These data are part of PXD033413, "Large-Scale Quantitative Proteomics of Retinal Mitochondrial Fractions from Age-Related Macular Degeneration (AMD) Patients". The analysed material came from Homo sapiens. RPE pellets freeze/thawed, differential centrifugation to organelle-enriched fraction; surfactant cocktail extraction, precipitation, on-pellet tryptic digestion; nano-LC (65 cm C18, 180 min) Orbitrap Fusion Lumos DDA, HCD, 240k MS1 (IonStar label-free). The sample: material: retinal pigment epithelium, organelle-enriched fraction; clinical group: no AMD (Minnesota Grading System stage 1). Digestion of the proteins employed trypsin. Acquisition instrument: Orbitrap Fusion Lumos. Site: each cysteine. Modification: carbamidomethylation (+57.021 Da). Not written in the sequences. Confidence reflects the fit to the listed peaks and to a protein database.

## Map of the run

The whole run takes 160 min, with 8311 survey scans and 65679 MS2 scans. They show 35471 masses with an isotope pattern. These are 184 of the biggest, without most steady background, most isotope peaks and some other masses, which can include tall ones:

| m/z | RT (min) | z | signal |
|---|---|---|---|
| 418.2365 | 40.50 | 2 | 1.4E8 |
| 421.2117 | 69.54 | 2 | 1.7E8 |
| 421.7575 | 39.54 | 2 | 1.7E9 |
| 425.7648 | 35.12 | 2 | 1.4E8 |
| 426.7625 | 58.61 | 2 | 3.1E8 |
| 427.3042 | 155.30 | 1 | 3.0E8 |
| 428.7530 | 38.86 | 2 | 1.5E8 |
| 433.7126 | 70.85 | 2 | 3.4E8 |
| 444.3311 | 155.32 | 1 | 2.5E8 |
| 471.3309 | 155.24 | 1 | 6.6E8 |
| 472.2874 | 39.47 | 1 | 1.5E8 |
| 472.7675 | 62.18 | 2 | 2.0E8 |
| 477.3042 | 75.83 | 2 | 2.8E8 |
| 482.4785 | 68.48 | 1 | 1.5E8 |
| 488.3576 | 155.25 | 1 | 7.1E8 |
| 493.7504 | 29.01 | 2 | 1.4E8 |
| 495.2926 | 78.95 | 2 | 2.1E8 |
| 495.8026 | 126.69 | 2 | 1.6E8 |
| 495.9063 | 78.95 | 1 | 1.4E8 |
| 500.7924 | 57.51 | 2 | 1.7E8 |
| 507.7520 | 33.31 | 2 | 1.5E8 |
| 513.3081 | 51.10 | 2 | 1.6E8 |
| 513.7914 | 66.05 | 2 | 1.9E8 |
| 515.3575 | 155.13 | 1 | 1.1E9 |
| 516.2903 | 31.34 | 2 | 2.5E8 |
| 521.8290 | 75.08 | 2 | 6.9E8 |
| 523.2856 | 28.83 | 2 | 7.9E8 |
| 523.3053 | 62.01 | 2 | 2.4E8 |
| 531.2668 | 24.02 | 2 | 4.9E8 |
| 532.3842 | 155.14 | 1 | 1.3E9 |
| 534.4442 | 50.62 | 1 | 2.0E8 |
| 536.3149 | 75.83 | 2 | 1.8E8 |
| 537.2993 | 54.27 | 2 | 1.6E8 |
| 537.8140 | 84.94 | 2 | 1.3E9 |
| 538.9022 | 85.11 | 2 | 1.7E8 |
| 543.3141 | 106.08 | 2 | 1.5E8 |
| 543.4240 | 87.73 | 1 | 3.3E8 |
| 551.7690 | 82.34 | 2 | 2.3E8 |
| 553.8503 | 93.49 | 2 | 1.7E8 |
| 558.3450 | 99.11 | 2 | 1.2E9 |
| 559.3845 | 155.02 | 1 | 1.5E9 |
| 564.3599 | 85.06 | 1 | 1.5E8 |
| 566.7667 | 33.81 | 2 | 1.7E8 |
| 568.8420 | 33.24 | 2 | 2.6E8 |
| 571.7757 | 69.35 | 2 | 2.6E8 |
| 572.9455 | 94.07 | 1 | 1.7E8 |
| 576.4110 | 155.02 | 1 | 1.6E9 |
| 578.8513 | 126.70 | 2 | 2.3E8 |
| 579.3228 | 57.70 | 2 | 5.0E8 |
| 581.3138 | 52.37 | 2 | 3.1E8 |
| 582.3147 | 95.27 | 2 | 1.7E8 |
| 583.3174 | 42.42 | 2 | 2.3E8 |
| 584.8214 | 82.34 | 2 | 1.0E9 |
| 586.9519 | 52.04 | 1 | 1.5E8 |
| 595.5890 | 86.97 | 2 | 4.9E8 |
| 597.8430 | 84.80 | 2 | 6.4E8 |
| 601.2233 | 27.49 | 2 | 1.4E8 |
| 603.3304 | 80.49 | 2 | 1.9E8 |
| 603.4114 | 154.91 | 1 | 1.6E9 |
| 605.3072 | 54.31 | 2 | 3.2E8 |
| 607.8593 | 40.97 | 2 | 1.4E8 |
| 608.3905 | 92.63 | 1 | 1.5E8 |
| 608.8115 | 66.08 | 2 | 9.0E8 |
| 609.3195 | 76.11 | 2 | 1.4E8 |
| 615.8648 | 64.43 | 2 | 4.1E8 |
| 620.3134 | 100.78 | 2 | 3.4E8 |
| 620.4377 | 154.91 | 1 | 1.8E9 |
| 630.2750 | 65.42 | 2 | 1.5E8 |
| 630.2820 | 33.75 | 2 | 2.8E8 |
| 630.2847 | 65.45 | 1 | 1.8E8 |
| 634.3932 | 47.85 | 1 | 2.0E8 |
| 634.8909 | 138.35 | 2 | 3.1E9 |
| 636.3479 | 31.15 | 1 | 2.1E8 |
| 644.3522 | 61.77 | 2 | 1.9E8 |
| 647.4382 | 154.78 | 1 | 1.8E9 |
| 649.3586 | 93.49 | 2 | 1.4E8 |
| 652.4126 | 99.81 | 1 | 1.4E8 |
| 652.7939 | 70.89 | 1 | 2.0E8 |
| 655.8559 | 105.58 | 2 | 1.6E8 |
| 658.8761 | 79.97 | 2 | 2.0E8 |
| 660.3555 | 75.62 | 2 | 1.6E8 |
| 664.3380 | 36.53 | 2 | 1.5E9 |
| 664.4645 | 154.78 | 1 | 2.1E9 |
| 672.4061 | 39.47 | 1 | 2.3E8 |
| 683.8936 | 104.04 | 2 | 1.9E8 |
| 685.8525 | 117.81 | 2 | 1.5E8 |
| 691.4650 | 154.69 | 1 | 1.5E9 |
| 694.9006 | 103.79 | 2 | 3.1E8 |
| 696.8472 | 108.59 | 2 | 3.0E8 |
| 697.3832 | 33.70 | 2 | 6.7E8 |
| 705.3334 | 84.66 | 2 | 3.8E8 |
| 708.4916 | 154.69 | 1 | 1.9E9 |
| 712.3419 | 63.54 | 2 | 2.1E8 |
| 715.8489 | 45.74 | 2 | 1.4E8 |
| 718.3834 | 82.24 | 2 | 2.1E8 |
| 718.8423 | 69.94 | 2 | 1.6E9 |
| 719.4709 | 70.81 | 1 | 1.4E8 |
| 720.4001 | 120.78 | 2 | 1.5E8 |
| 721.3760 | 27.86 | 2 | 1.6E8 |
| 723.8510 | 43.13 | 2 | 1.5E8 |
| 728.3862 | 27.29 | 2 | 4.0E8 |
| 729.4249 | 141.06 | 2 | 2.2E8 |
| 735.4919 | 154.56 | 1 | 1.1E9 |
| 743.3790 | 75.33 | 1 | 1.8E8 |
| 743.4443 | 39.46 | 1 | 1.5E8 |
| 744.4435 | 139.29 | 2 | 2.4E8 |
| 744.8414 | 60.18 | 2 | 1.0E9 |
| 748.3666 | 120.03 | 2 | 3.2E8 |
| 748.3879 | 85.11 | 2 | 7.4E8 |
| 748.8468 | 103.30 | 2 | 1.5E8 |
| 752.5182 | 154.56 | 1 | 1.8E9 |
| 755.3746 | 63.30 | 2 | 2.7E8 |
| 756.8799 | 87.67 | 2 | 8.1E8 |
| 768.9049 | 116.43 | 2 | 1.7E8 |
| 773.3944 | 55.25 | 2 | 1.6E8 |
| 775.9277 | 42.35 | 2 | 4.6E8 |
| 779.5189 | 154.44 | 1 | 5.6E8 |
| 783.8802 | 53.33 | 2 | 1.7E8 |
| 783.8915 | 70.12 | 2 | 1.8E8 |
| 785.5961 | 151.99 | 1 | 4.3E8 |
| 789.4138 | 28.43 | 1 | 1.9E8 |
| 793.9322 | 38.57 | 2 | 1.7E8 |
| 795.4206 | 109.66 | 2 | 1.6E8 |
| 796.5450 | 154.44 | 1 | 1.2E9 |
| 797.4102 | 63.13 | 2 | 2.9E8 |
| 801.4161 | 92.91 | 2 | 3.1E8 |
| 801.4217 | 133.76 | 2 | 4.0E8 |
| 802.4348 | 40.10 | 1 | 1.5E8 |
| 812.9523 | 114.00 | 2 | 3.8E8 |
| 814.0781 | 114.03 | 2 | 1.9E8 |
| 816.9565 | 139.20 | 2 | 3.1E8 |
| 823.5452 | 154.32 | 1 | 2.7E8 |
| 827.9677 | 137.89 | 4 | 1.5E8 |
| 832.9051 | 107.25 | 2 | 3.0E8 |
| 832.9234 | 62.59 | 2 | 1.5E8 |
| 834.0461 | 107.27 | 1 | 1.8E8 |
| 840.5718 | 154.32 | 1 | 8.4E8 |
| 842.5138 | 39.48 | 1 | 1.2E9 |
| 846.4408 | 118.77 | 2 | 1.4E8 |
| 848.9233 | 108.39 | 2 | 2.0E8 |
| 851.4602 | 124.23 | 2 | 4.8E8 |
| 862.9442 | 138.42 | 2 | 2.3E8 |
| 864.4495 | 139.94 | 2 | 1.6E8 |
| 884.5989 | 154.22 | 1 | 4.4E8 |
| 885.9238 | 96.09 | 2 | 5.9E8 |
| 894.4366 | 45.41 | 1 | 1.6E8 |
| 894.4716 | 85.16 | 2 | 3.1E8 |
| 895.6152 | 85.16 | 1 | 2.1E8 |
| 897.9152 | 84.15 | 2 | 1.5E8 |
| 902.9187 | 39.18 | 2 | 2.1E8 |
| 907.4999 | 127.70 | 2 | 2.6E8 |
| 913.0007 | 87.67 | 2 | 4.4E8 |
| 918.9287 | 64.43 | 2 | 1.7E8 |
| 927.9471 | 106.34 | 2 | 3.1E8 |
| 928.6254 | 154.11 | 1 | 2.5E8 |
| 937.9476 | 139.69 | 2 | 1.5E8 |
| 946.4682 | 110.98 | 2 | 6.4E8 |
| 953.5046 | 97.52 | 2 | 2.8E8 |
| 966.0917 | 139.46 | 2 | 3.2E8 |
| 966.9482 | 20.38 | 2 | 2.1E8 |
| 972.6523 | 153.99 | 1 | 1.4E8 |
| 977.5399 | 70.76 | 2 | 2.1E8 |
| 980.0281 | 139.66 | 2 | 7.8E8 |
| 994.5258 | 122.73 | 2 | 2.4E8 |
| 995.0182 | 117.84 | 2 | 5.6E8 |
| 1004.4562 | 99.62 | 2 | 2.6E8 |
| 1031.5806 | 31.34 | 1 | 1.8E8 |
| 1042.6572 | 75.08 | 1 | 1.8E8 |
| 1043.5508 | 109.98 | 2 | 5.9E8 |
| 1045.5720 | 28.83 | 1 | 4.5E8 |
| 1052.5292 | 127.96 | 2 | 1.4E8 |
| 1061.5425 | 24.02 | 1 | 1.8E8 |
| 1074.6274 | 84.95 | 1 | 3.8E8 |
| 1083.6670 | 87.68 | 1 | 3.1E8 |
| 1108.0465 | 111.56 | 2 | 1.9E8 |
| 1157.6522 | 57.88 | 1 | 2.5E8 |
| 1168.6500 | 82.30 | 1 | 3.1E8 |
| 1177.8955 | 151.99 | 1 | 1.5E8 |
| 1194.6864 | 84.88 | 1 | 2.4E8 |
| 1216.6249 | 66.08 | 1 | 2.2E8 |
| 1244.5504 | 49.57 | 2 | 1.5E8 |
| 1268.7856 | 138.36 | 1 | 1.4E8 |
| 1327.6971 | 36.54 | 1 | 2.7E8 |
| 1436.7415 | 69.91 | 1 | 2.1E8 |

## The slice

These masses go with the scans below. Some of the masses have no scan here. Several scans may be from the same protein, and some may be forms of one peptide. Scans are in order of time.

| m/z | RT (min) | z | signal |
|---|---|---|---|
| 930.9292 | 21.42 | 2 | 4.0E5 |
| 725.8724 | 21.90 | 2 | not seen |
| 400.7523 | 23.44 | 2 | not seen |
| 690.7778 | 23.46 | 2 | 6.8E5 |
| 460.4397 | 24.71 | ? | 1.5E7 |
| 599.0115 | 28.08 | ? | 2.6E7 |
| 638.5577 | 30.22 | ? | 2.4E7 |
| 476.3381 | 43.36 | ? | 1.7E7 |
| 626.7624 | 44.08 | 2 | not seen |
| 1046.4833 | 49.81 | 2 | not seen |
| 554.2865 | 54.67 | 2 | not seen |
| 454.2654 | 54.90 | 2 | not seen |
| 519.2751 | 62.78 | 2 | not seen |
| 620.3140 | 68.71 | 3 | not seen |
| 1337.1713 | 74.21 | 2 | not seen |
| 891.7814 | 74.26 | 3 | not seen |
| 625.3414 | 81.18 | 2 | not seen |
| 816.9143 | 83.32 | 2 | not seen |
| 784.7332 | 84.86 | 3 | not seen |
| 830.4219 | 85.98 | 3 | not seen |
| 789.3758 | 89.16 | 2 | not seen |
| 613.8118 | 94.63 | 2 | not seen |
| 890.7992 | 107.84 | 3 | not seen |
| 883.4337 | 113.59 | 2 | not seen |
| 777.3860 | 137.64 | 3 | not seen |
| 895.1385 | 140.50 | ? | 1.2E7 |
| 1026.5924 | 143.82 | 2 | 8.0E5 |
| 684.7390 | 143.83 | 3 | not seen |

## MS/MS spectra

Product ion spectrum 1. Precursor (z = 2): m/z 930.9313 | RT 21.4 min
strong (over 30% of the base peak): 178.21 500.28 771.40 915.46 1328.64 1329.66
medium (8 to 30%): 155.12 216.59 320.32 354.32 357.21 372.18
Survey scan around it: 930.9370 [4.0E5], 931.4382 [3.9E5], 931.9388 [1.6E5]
Proposed peptides:
  TDTQSPTNTGSPSSPQQK: 60%
Protein: PDZ domain-containing protein 2 (PDZD2, O15018), if the peptide is right
Ions assigned: 500.28 is y4; 771.40 is y7; 915.46 is y9; 1328.64 is y13

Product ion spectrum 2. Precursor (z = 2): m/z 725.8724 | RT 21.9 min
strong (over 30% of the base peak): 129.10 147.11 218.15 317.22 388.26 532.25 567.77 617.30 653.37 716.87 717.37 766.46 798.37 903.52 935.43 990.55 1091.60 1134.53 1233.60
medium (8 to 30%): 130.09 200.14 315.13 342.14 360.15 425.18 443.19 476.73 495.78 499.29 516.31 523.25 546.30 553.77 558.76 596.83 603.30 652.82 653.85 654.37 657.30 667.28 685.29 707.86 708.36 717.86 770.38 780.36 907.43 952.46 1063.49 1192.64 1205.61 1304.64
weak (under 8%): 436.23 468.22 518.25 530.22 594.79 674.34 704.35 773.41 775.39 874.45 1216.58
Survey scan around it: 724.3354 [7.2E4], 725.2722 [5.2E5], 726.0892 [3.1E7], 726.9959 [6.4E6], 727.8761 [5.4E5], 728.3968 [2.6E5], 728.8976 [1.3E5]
Proposed peptides:
  GSNTTSHLHQAVAK: 99%
Protein: Cytochrome b-c1 complex subunit 2, mitochondrial (UQCRC2, P22695)
Ions assigned: 129.10 is y1-H2O; 130.09 is y1-NH3; 147.11 is y1; 200.14 is y2-H2O; 218.15 is y2; 317.22 is y3; 342.14 is b4-H2O; 360.15 is b4; 388.26 is y4; 436.23 is internal-HQAV; 443.19 is b5-H2O; 468.22 is b9²⁺; 495.78 is y9²⁺; 499.29 is y5-NH3; 516.31 is y5; 523.25 is b10-H2O²⁺; 530.22 is b6-H2O; 532.25 is b10²⁺; 546.30 is y10²⁺; 558.76 is b11-H2O²⁺; 567.77 is b11²⁺; 596.83 is y11²⁺; 617.30 is b12²⁺; 652.82 is b13²⁺; 653.37 is y6; 653.85 is y12²⁺; 657.30 is a7; 667.28 is b7-H2O; 685.29 is b7; 716.87 is precursor-H2O²⁺; 717.37 is precursor-NH3²⁺; 766.46 is y7; 770.38 is a8; 780.36 is b8-H2O; 798.37 is b8; 903.52 is y8; 907.43 is a9; 935.43 is b9; 990.55 is y9; 1063.49 is b10; 1091.60 is y10; 1134.53 is b11; 1192.64 is y11; 1205.61 is a12; 1216.58 is b12-NH3; 1233.60 is b12; 1304.64 is b13

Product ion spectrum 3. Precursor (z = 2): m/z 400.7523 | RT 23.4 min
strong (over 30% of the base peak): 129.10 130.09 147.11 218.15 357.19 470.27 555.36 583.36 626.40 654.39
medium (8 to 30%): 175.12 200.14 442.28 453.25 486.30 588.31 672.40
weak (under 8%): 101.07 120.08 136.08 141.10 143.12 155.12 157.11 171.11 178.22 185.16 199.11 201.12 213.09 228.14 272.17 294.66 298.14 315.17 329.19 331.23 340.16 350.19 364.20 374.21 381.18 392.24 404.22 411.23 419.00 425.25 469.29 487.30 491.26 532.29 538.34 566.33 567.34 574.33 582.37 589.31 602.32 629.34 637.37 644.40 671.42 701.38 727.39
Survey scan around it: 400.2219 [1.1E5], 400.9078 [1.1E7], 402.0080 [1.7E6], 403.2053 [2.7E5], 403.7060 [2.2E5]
Proposed peptides:
  RAEILAK: 99%
Protein: Delta-1-pyrroline-5-carboxylate dehydrogenase, mitochondrial (ALDH4A1, P30038)
Ions assigned: 129.10 is y1-H2O; 130.09 is y1-NH3; 147.11 is y1; 200.14 is y2-H2O; 201.12 is y2-NH3; 218.15 is y2; 228.14 is b2; 329.19 is a3; 331.23 is y3; 340.16 is b3-NH3; 357.19 is b3; 392.24 is precursor-NH3²⁺; 442.28 is a4; 453.25 is b4-NH3; 470.27 is b4; 555.36 is a5; 566.33 is b5-NH3; 583.36 is b5; 626.40 is a6; 637.37 is b6-NH3; 644.40 is y6; 654.39 is b6

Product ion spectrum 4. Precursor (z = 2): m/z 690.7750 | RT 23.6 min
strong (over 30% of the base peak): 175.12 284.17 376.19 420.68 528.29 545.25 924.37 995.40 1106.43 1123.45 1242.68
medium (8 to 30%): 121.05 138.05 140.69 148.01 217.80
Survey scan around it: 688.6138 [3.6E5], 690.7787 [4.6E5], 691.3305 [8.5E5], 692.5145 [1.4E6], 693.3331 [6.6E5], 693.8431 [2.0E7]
Proposed peptides:
  CPQACICDNSR: 99%
Protein: Chondroadherin-like protein (CHADL, Q6NUI6)
Ions assigned: 175.12 is y1; 376.19 is y3; 924.37 is y7; 995.40 is y8; 1106.43 is y9-NH3; 1123.45 is y9

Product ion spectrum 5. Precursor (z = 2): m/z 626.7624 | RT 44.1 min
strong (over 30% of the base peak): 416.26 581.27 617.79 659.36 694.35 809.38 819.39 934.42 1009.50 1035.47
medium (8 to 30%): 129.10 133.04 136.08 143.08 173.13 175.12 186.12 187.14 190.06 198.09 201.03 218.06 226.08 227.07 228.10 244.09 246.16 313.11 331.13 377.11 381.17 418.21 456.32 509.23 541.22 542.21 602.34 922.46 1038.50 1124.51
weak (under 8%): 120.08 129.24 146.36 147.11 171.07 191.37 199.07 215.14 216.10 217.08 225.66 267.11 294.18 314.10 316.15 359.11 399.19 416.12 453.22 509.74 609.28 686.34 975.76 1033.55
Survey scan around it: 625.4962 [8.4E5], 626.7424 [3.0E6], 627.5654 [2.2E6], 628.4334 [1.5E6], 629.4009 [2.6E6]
Proposed peptides:
  GCTDCGWGLAR: 99%
Protein: Ceramide synthase 1 (CERS1, P27544)
Ions assigned: 133.04 is C(cam) immonium; 175.12 is y1; 190.06 is a2; 199.07 is internal-TD-H2O; 217.08 is internal-TD; 218.06 is b2; 246.16 is y2; 377.11 is internal-CTD; 416.12 is b4-H2O; 416.26 is y4; 509.23 is y9-H2O²⁺; 602.34 is y5; 659.36 is y6; 819.39 is y7; 934.42 is y8; 1035.47 is y9

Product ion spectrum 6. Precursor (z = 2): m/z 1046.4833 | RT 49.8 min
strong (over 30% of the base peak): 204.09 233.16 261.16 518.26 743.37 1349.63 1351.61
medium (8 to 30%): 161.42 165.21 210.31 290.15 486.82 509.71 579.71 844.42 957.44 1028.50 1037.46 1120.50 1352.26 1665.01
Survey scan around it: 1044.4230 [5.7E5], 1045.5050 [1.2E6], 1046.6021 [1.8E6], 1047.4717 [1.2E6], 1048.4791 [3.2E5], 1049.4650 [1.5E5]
Proposed peptides:
  FIIDDHTDYQTPQGENAK: 90%
Protein: Solute carrier organic anion transporter family member 1C1 (SLCO1C1, Q9NYB5)
Ions assigned: 233.16 is a2; 261.16 is b2; 518.26 is y5; 743.37 is y7; 844.42 is y8; 957.44 is b8; 1037.46 is precursor-H2O²⁺; 1120.50 is b9; 1349.63 is b11; 1351.61 is y12

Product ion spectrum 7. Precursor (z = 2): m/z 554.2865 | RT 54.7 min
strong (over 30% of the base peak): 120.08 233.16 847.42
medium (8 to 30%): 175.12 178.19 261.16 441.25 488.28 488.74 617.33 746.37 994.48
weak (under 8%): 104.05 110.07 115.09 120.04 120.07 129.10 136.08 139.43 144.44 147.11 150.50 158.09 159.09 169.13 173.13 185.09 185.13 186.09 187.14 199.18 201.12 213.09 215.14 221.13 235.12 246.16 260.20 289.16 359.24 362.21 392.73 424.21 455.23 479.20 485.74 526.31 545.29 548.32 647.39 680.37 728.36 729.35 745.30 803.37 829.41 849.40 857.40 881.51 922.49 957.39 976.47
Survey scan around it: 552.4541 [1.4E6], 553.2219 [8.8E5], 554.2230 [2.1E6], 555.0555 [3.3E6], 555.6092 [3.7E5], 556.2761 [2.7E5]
Proposed peptides:
  LFTEEELAR: 99%
Protein: Neudesin (NENF, Q9UMX5)
Ions assigned: 120.08 is F immonium; 158.09 is y1-NH3; 175.12 is y1; 185.13 is internal-LA; 233.16 is a2; 246.16 is y2; 261.16 is b2; 359.24 is y3; 362.21 is b3; 424.21 is y7²⁺; 488.28 is y4; 488.74 is y8-H2O²⁺; 545.29 is precursor-H2O²⁺; 617.33 is y5; 728.36 is y6-H2O; 746.37 is y6; 829.41 is y7-H2O; 847.42 is y7; 976.47 is y8-H2O; 994.48 is y8

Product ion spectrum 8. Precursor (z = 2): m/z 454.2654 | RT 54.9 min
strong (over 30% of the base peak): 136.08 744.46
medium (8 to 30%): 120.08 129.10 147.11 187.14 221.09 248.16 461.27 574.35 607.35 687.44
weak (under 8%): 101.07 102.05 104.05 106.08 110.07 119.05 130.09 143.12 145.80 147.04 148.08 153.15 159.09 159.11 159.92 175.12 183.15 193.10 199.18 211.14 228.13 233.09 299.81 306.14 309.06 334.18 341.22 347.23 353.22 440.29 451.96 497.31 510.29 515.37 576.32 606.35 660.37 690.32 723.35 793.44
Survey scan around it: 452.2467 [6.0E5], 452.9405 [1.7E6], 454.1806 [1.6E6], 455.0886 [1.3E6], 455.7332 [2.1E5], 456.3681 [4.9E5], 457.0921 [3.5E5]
Proposed peptides:
  YGLLNVTK: 99%
Protein: Rho GTPase-activating protein 12 (ARHGAP12, Q8IWW6)
Ions assigned: 129.10 is y1-H2O; 130.09 is y1-NH3; 136.08 is Y immonium; 147.11 is y1; 193.10 is a2; 221.09 is b2; 228.13 is internal-LN; 248.16 is y2; 334.18 is b3; 347.23 is y3; 440.29 is internal-LLNV; 461.27 is y4; 574.35 is y5; 660.37 is b6; 687.44 is y6; 744.46 is y7

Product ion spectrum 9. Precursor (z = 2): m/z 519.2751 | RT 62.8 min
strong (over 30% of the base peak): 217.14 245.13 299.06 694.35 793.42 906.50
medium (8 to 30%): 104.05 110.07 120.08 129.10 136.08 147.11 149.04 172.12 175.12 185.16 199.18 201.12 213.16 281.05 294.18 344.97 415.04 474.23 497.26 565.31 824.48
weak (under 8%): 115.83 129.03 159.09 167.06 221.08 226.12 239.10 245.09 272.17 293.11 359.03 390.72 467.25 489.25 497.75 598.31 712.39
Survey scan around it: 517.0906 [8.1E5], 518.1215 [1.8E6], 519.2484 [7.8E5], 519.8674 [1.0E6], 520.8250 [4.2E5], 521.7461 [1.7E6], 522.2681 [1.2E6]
Proposed peptides:
  MLVENLYR: 99%
Protein: Torsin-3A (TOR3A, Q9H497)
Ions assigned: 104.05 is M immonium; 136.08 is Y immonium; 175.12 is y1; 185.16 is internal-LV-CO; 213.16 is internal-LV; 217.14 is a2; 245.13 is b2; 565.31 is y4; 694.35 is y5; 793.42 is y6; 906.50 is y7

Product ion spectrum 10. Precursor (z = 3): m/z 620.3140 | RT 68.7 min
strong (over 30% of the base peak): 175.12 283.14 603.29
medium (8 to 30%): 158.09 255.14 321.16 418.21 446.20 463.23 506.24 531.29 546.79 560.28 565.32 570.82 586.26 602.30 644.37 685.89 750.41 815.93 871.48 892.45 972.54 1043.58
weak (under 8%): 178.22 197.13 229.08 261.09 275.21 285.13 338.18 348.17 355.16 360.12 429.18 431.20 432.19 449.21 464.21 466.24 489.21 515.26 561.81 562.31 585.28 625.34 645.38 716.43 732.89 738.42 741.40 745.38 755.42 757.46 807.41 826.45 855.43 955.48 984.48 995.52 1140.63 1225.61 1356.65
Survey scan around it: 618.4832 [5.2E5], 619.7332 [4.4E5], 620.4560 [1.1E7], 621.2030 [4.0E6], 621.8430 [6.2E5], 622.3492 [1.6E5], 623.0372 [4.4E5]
Proposed peptides:
  [Acetyl]-GEMEQLRQEAEQLKK: 99%
Protein: Guanine nucleotide-binding protein G(I)/G(S)/G(T) subunit beta-3 (GNB3, P16520)
Ions assigned: 229.08 is b2; 275.21 is y2; 360.12 is b3; 565.32 is y9²⁺; 645.38 is y5; 685.89 is y11²⁺; 716.43 is y6; 741.40 is y12-H2O²⁺; 750.41 is y12²⁺; 815.93 is y13²⁺
Probably mixed in: VPATNLILGEGR, 2+, precursor 620.35. Ions: 175.12 is y1; 197.13 is b2; 418.21 is y4; 531.29 is y5; 644.37 is y6; 757.46 is y7; 972.54 is y9; 1043.58 is y10

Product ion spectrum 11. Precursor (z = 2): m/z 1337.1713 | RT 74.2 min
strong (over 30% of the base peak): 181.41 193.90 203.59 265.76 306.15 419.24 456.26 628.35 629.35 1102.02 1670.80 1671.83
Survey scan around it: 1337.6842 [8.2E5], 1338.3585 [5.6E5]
Proposed peptides:
  PAHLLQDDISSSYTTTTTITAPPSR: 60%
Protein: Stearoyl-CoA desaturase (SCD, O00767), if the peptide is right
Ions assigned: 306.15 is b3; 419.24 is b4; 456.26 is y4; 628.35 is y6; 1670.80 is y16

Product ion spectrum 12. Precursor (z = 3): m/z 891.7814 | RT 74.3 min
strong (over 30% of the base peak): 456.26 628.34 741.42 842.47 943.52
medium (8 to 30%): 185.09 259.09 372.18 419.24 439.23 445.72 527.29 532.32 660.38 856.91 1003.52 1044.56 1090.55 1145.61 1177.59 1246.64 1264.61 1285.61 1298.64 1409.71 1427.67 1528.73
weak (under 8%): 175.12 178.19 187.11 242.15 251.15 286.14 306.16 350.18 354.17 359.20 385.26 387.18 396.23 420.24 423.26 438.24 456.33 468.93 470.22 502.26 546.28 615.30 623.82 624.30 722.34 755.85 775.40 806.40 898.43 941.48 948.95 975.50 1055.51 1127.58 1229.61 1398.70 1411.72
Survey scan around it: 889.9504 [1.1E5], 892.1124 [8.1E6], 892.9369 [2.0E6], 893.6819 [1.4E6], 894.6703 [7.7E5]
Proposed peptides:
  PAHLLQDDISSSYTTTTTITAPPSR: 99%
Protein: Stearoyl-CoA desaturase (SCD, O00767)
Ions assigned: 175.12 is y1; 185.09 is internal-PS; 242.15 is internal-LQ; 251.15 is internal-HL; 306.16 is b3; 359.20 is y3; 419.24 is b4; 438.24 is y4-H2O; 439.23 is y4-NH3; 445.72 is b8²⁺; 456.26 is y4; 502.26 is b9²⁺; 527.29 is y5; 532.32 is b5; 624.30 is b12-NH3²⁺; 628.34 is y6; 660.38 is b6; 741.42 is y7; 755.85 is b14-H2O²⁺; 775.40 is b7; 806.40 is b15-H2O²⁺; 842.47 is y8; 856.91 is b16-H2O²⁺; 943.52 is y9; 1003.52 is b9; 1044.56 is y10; 1090.55 is b10; 1145.61 is y11; 1177.59 is b11; 1264.61 is b12; 1409.71 is y13; 1427.67 is b13; 1528.73 is b14

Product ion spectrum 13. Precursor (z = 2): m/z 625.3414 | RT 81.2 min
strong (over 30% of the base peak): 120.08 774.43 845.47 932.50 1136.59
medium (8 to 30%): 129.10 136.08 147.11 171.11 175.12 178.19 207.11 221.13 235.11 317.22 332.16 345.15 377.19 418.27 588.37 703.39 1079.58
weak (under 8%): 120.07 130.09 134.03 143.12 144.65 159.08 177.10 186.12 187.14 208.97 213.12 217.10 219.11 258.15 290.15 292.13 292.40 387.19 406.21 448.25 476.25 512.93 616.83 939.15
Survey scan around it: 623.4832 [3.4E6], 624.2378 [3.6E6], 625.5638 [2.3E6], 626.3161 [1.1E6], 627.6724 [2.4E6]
Proposed peptides:
  IGFSAADAVTGLK: 99%
Protein: Acetyl-coenzyme A transporter 1 (SLC33A1, O00400)
Ions assigned: 120.08 is F immonium; 129.10 is y1-H2O; 130.09 is y1-NH3; 143.12 is a2; 147.11 is y1; 159.08 is internal-SA; 171.11 is b2; 207.11 is internal-FS-CO; 217.10 is internal-FS-H2O; 235.11 is internal-FS; 292.13 is internal-GFS; 317.22 is y3; 418.27 is y4; 448.25 is a5; 476.25 is b5; 588.37 is y6; 616.83 is precursor-NH3²⁺; 703.39 is y7; 774.43 is y8; 845.47 is y9; 932.50 is y10; 1079.58 is y11; 1136.59 is y12

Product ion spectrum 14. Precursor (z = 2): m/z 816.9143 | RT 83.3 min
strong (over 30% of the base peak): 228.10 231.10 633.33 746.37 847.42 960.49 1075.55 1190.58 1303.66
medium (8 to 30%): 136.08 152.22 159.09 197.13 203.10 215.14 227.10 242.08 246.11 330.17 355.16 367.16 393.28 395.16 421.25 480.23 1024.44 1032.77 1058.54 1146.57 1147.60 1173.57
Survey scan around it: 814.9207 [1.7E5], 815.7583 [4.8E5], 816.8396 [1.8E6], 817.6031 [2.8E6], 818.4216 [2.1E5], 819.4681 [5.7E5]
Proposed peptides:
  TEVIDNTLNPDFVR: 90%
Protein: Copine-8 (CPNE8, Q86YQ8) (or a close relative)
Ions assigned: 197.13 is internal-TL-H2O; 203.10 is a2; 215.14 is internal-TL; 231.10 is b2; 330.17 is b3; 421.25 is y3; 633.33 is y5; 1075.55 is y9; 1190.58 is y10; 1303.66 is y11

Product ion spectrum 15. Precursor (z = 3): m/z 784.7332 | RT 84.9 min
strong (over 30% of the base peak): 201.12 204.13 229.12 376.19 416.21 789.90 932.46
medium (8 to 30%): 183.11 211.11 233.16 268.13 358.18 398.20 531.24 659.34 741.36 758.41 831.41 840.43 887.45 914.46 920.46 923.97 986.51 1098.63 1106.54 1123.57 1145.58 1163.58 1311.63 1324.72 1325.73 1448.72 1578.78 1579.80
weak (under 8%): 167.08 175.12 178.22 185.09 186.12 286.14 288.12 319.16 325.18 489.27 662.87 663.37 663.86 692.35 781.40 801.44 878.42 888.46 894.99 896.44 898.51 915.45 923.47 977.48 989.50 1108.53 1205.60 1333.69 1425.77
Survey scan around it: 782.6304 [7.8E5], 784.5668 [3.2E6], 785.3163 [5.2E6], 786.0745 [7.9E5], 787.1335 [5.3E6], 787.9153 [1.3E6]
Proposed peptides:
  EVFLPSTPGLGMHVEVKDPDGK: 99%
Protein: Transmembrane emp24 domain-containing protein 4 (TMED4, Q7Z7H5)
Ions assigned: 167.08 is internal-PS-H2O; 185.09 is internal-PS; 186.12 is y2-H2O; 201.12 is a2; 204.13 is y2; 211.11 is b2-H2O; 229.12 is b2; 268.13 is internal-PST-H2O; 286.14 is internal-PST; 319.16 is y3; 325.18 is internal-PGLG; 358.18 is b3-H2O; 376.19 is b3; 398.20 is y4-H2O; 416.21 is y4; 489.27 is b4; 531.24 is y5; 659.34 is y6; 758.41 is y7; 789.90 is y15²⁺; 831.41 is y16-H2O²⁺; 840.43 is y16²⁺; 887.45 is y8; 923.47 is y18-H2O²⁺; 923.97 is y18-H2O²⁺ isotope; 932.46 is y18²⁺; 986.51 is y9; 1106.54 is y10-NH3; 1123.57 is y10; 1311.63 is y12; 1578.78 is y15

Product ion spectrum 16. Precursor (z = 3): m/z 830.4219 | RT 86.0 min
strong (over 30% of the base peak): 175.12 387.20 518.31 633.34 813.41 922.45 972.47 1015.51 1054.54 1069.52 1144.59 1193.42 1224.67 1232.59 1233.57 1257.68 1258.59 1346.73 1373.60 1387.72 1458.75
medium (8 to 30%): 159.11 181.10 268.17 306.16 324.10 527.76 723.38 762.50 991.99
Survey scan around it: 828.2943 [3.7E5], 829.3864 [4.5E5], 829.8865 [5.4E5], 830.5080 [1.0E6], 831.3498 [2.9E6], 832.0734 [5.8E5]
Proposed peptides:
  GPLLHISPAEELYFGSTESGEKK: 90%
Protein: Motile sperm domain-containing protein 2 (MOSPD2, Q8NHP6)
Ions assigned: 268.17 is b3; 518.31 is b5; 922.45 is y9; 1069.52 is y10; 1144.59 is b11; 1232.59 is y11; 1257.68 is b12
Probably mixed in: YCGKPYTYAYGLGLNHFVPDR, 3+, precursor 831.07. Ions: 175.12 is y1; 324.10 is b2; 387.20 is y3; 1054.54 is y9; 1387.72 is y12; 1458.75 is y13

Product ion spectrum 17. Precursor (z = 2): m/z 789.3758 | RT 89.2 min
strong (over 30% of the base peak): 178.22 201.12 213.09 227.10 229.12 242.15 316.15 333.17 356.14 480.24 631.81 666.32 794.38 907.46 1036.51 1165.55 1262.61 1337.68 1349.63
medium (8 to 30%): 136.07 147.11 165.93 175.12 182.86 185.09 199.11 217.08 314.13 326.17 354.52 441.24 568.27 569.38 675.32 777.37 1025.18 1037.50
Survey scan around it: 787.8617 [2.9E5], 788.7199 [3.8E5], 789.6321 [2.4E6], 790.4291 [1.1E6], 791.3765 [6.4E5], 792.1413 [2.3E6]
Proposed peptides:
  VESPEEIQWFADK: 99%
Protein: Citramalyl-CoA lyase, mitochondrial (CLYBL, Q8N0X4)
Ions assigned: 147.11 is y1; 185.09 is internal-SP; 199.11 is internal-PE-CO; 201.12 is a2; 217.08 is internal-ES; 227.10 is internal-PE; 229.12 is b2; 242.15 is internal-IQ; 314.13 is internal-ESP; 316.15 is b3; 333.17 is y3; 356.14 is internal-PEE; 480.24 is y4; 631.81 is y10²⁺; 666.32 is y5; 675.32 is y11²⁺; 794.38 is y6; 907.46 is y7; 1036.51 is y8; 1165.55 is y9; 1262.61 is y10; 1349.63 is y11

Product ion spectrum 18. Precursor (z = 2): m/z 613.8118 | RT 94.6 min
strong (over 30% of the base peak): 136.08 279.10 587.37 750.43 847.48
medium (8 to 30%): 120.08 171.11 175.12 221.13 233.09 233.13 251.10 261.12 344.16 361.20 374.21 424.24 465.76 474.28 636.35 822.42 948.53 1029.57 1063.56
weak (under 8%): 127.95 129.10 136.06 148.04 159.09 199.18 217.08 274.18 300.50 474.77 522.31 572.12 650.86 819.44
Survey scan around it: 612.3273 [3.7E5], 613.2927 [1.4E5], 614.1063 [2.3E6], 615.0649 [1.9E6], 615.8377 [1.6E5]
Proposed peptides:
  YDTPYIIWR: 99%
Protein: GRAM domain-containing protein 4 (GRAMD4, Q6IC98)
Ions assigned: 136.08 is Y immonium; 159.09 is W immonium; 175.12 is y1; 217.08 is internal-DT; 233.13 is internal-PY-CO; 251.10 is a2; 261.12 is internal-PY; 279.10 is b2; 361.20 is y2; 374.21 is internal-PYI; 424.24 is y6²⁺; 465.76 is y7-H2O²⁺; 474.28 is y3; 474.77 is y7²⁺; 587.37 is y4; 750.43 is y5; 847.48 is y6; 948.53 is y7; 1063.56 is y8

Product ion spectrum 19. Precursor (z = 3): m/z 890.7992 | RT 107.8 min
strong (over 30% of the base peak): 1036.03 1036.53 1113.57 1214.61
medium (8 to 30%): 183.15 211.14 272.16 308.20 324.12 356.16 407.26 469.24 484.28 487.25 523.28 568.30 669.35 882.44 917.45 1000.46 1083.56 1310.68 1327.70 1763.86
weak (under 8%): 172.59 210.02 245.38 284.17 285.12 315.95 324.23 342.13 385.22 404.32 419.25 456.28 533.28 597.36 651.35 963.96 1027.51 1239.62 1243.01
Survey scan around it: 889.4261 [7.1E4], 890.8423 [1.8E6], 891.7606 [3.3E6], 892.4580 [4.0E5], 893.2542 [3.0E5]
Proposed peptides:
  ISQSALPPLPGSPAIQINGEWETHK: 90%
Protein: Rho GTPase-activating protein 12 (ARHGAP12, Q8IWW6)
Ions assigned: 272.16 is internal-SAL; 284.17 is y2; 308.20 is internal-LPP; 385.22 is y3; 469.24 is b5-H2O; 487.25 is b5; 882.44 is y16²⁺; 1000.46 is y8; 1027.51 is y19-NH3²⁺; 1036.03 is y19²⁺; 1036.53 is y19²⁺ isotope; 1083.56 is y20-H2O²⁺; 1763.86 is y16
Probably mixed in: EDPLLTPVPASENPFR, 2+, precursor 891.45. Ions: 533.28 is y4; 568.30 is b5; 669.35 is b6; 917.45 is y8; 1113.57 is y10; 1214.61 is y11; 1327.70 is y12

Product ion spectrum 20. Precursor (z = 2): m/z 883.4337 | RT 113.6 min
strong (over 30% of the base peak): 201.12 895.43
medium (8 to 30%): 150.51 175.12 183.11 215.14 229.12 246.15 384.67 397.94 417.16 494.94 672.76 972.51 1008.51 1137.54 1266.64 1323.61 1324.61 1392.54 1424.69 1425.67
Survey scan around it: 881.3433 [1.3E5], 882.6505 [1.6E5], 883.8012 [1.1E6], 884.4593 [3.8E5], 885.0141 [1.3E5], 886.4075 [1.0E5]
Proposed peptides:
  EVLTGEEIPFEFEAR: 99%
Protein: Intermembrane lipid transfer protein VPS13D (VPS13D, Q5THJ4)
Ions assigned: 175.12 is y1; 201.12 is a2; 215.14 is internal-LT; 229.12 is b2; 246.15 is y2; 417.16 is internal-TGEE; 895.43 is y7; 1008.51 is y8; 1137.54 is y9; 1323.61 is y11; 1324.61 is y11 isotope; 1424.69 is y12

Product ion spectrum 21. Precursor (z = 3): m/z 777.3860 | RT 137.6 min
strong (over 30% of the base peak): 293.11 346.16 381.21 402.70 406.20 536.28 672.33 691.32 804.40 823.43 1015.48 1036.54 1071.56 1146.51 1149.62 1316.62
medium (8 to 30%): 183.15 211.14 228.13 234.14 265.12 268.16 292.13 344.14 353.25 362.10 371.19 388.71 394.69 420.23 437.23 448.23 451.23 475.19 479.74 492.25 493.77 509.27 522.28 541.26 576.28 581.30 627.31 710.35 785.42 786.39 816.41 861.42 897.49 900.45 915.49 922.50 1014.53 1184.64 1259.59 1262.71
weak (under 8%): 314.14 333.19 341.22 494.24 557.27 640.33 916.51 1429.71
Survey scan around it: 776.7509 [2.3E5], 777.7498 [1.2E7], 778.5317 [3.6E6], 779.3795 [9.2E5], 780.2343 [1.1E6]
Proposed peptides:
  PGGVHQDLPLGLMDDIYQFSK: 99%
Protein: NADH dehydrogenase [ubiquinone] iron-sulfur protein 2, mitochondrial (NDUFS2, O75306)
Ions assigned: 183.15 is internal-LP-CO; 211.14 is internal-LP; 234.14 is y2; 268.16 is internal-PLG; 292.13 is internal-YQ; 344.14 is internal-DDI; 346.16 is b7²⁺; 362.10 is internal-MDD; 381.21 is y3; 402.70 is b8²⁺; 420.23 is a5; 448.23 is b5; 451.23 is b9²⁺; 475.19 is internal-LMDD; 492.25 is y4-NH3; 494.24 is internal-HQDL; 509.27 is y4; 536.28 is b11²⁺; 576.28 is b6; 672.33 is y5; 691.32 is b7; 785.42 is y6; 786.39 is b8-H2O; 804.40 is b8; 900.45 is y7; 1014.53 is b10; 1015.48 is y8; 1071.56 is b11; 1146.51 is y9; 1184.64 is b12; 1259.59 is y10; 1316.62 is y11; 1429.71 is y12

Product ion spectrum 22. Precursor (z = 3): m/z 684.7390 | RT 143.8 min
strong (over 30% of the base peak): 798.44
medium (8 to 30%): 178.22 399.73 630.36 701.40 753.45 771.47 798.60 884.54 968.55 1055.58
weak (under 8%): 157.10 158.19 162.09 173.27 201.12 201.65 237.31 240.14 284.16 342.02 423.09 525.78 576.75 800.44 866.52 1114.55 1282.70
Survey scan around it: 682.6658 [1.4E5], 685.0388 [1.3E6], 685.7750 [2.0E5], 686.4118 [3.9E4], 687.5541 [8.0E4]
Proposed peptides:
  TTVLTAALLLSGIPAEVINR: 90%
Protein: Guided entry of tail-anchored proteins factor CAMLG (CAMLG, P49069)
Ions assigned: 201.12 is internal-TV; 284.16 is b3-H2O; 399.73 is y7²⁺; 630.36 is y5; 701.40 is y6; 753.45 is b8-H2O; 798.44 is y7; 884.54 is b9; 968.55 is y9; 1055.58 is y10

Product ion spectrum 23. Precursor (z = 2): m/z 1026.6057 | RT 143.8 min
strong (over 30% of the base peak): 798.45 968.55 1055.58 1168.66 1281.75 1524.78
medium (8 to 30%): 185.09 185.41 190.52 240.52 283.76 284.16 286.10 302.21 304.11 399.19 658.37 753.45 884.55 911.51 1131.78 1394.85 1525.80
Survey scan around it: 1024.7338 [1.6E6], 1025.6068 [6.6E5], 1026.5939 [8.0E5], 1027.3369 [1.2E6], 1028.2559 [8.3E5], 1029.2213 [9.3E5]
The same neutral mass as scan 22, at another charge and at about the same time. Recurring here: that scan's b9, y7, y9 and y10.
Proposed peptides:
  TTVLTAALLLSGIPAEVINR: 90%
Protein: Guided entry of tail-anchored proteins factor CAMLG (CAMLG, P49069)
Ions assigned: 185.09 is b2-H2O; 284.16 is b3-H2O; 658.37 is b7; 753.45 is b8-H2O; 798.45 is y7; 884.55 is b9; 968.55 is y9; 1055.58 is y10; 1168.66 is y11; 1281.75 is y12; 1394.85 is y13

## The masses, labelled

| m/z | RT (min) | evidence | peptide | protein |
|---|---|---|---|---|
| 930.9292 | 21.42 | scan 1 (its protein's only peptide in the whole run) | TDTQSPTNTGSPSSPQQK (uncertain) | PDZD2, if the peptide is right (rests on one peptide) |
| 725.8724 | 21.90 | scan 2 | GSNTTSHLHQAVAK | UQCRC2 |
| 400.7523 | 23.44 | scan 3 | RAEILAK | ALDH4A1 |
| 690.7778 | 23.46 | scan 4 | CPQACICDNSR | CHADL |
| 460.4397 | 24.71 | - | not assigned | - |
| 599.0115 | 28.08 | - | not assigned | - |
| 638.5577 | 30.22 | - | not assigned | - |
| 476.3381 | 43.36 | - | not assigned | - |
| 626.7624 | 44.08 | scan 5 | GCTDCGWGLAR | CERS1 |
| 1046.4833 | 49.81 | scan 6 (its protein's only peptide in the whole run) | FIIDDHTDYQTPQGENAK | SLCO1C1 (rests on one peptide) |
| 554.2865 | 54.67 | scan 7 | LFTEEELAR | NENF |
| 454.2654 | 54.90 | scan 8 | YGLLNVTK | ARHGAP12 |
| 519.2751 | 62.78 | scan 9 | MLVENLYR | TOR3A |
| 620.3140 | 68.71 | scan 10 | [Acetyl]-GEMEQLRQEAEQLKK | GNB3 |
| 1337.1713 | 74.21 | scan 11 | PAHLLQDDISSSYTTTTTITAPPSR (uncertain) | SCD, if the peptide is right |
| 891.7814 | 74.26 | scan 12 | PAHLLQDDISSSYTTTTTITAPPSR | SCD |
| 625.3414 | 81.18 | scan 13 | IGFSAADAVTGLK | SLC33A1 |
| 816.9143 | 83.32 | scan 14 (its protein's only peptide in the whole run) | TEVIDNTLNPDFVR | CPNE8 (or a close relative) (rests on one peptide) |
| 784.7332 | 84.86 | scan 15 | EVFLPSTPGLGMHVEVKDPDGK | TMED4 |
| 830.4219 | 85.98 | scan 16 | GPLLHISPAEELYFGSTESGEKK | MOSPD2 |
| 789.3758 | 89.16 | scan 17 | VESPEEIQWFADK | CLYBL |
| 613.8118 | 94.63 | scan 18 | YDTPYIIWR | GRAMD4 |
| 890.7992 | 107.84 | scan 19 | ISQSALPPLPGSPAIQINGEWETHK | ARHGAP12 |
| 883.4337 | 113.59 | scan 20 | EVLTGEEIPFEFEAR | VPS13D |
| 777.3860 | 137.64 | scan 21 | PGGVHQDLPLGLMDDIYQFSK | NDUFS2 |
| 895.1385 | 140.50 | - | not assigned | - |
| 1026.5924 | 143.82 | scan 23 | TTVLTAALLLSGIPAEVINR | CAMLG |
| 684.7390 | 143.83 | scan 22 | TTVLTAALLLSGIPAEVINR | CAMLG |

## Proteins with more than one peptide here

- Scans 8 and 19: 2 peptides of Rho GTPase-activating protein 12 (ARHGAP12, Q8IWW6). These scans cover residues 251-275 and 467-474 of its 846 residues.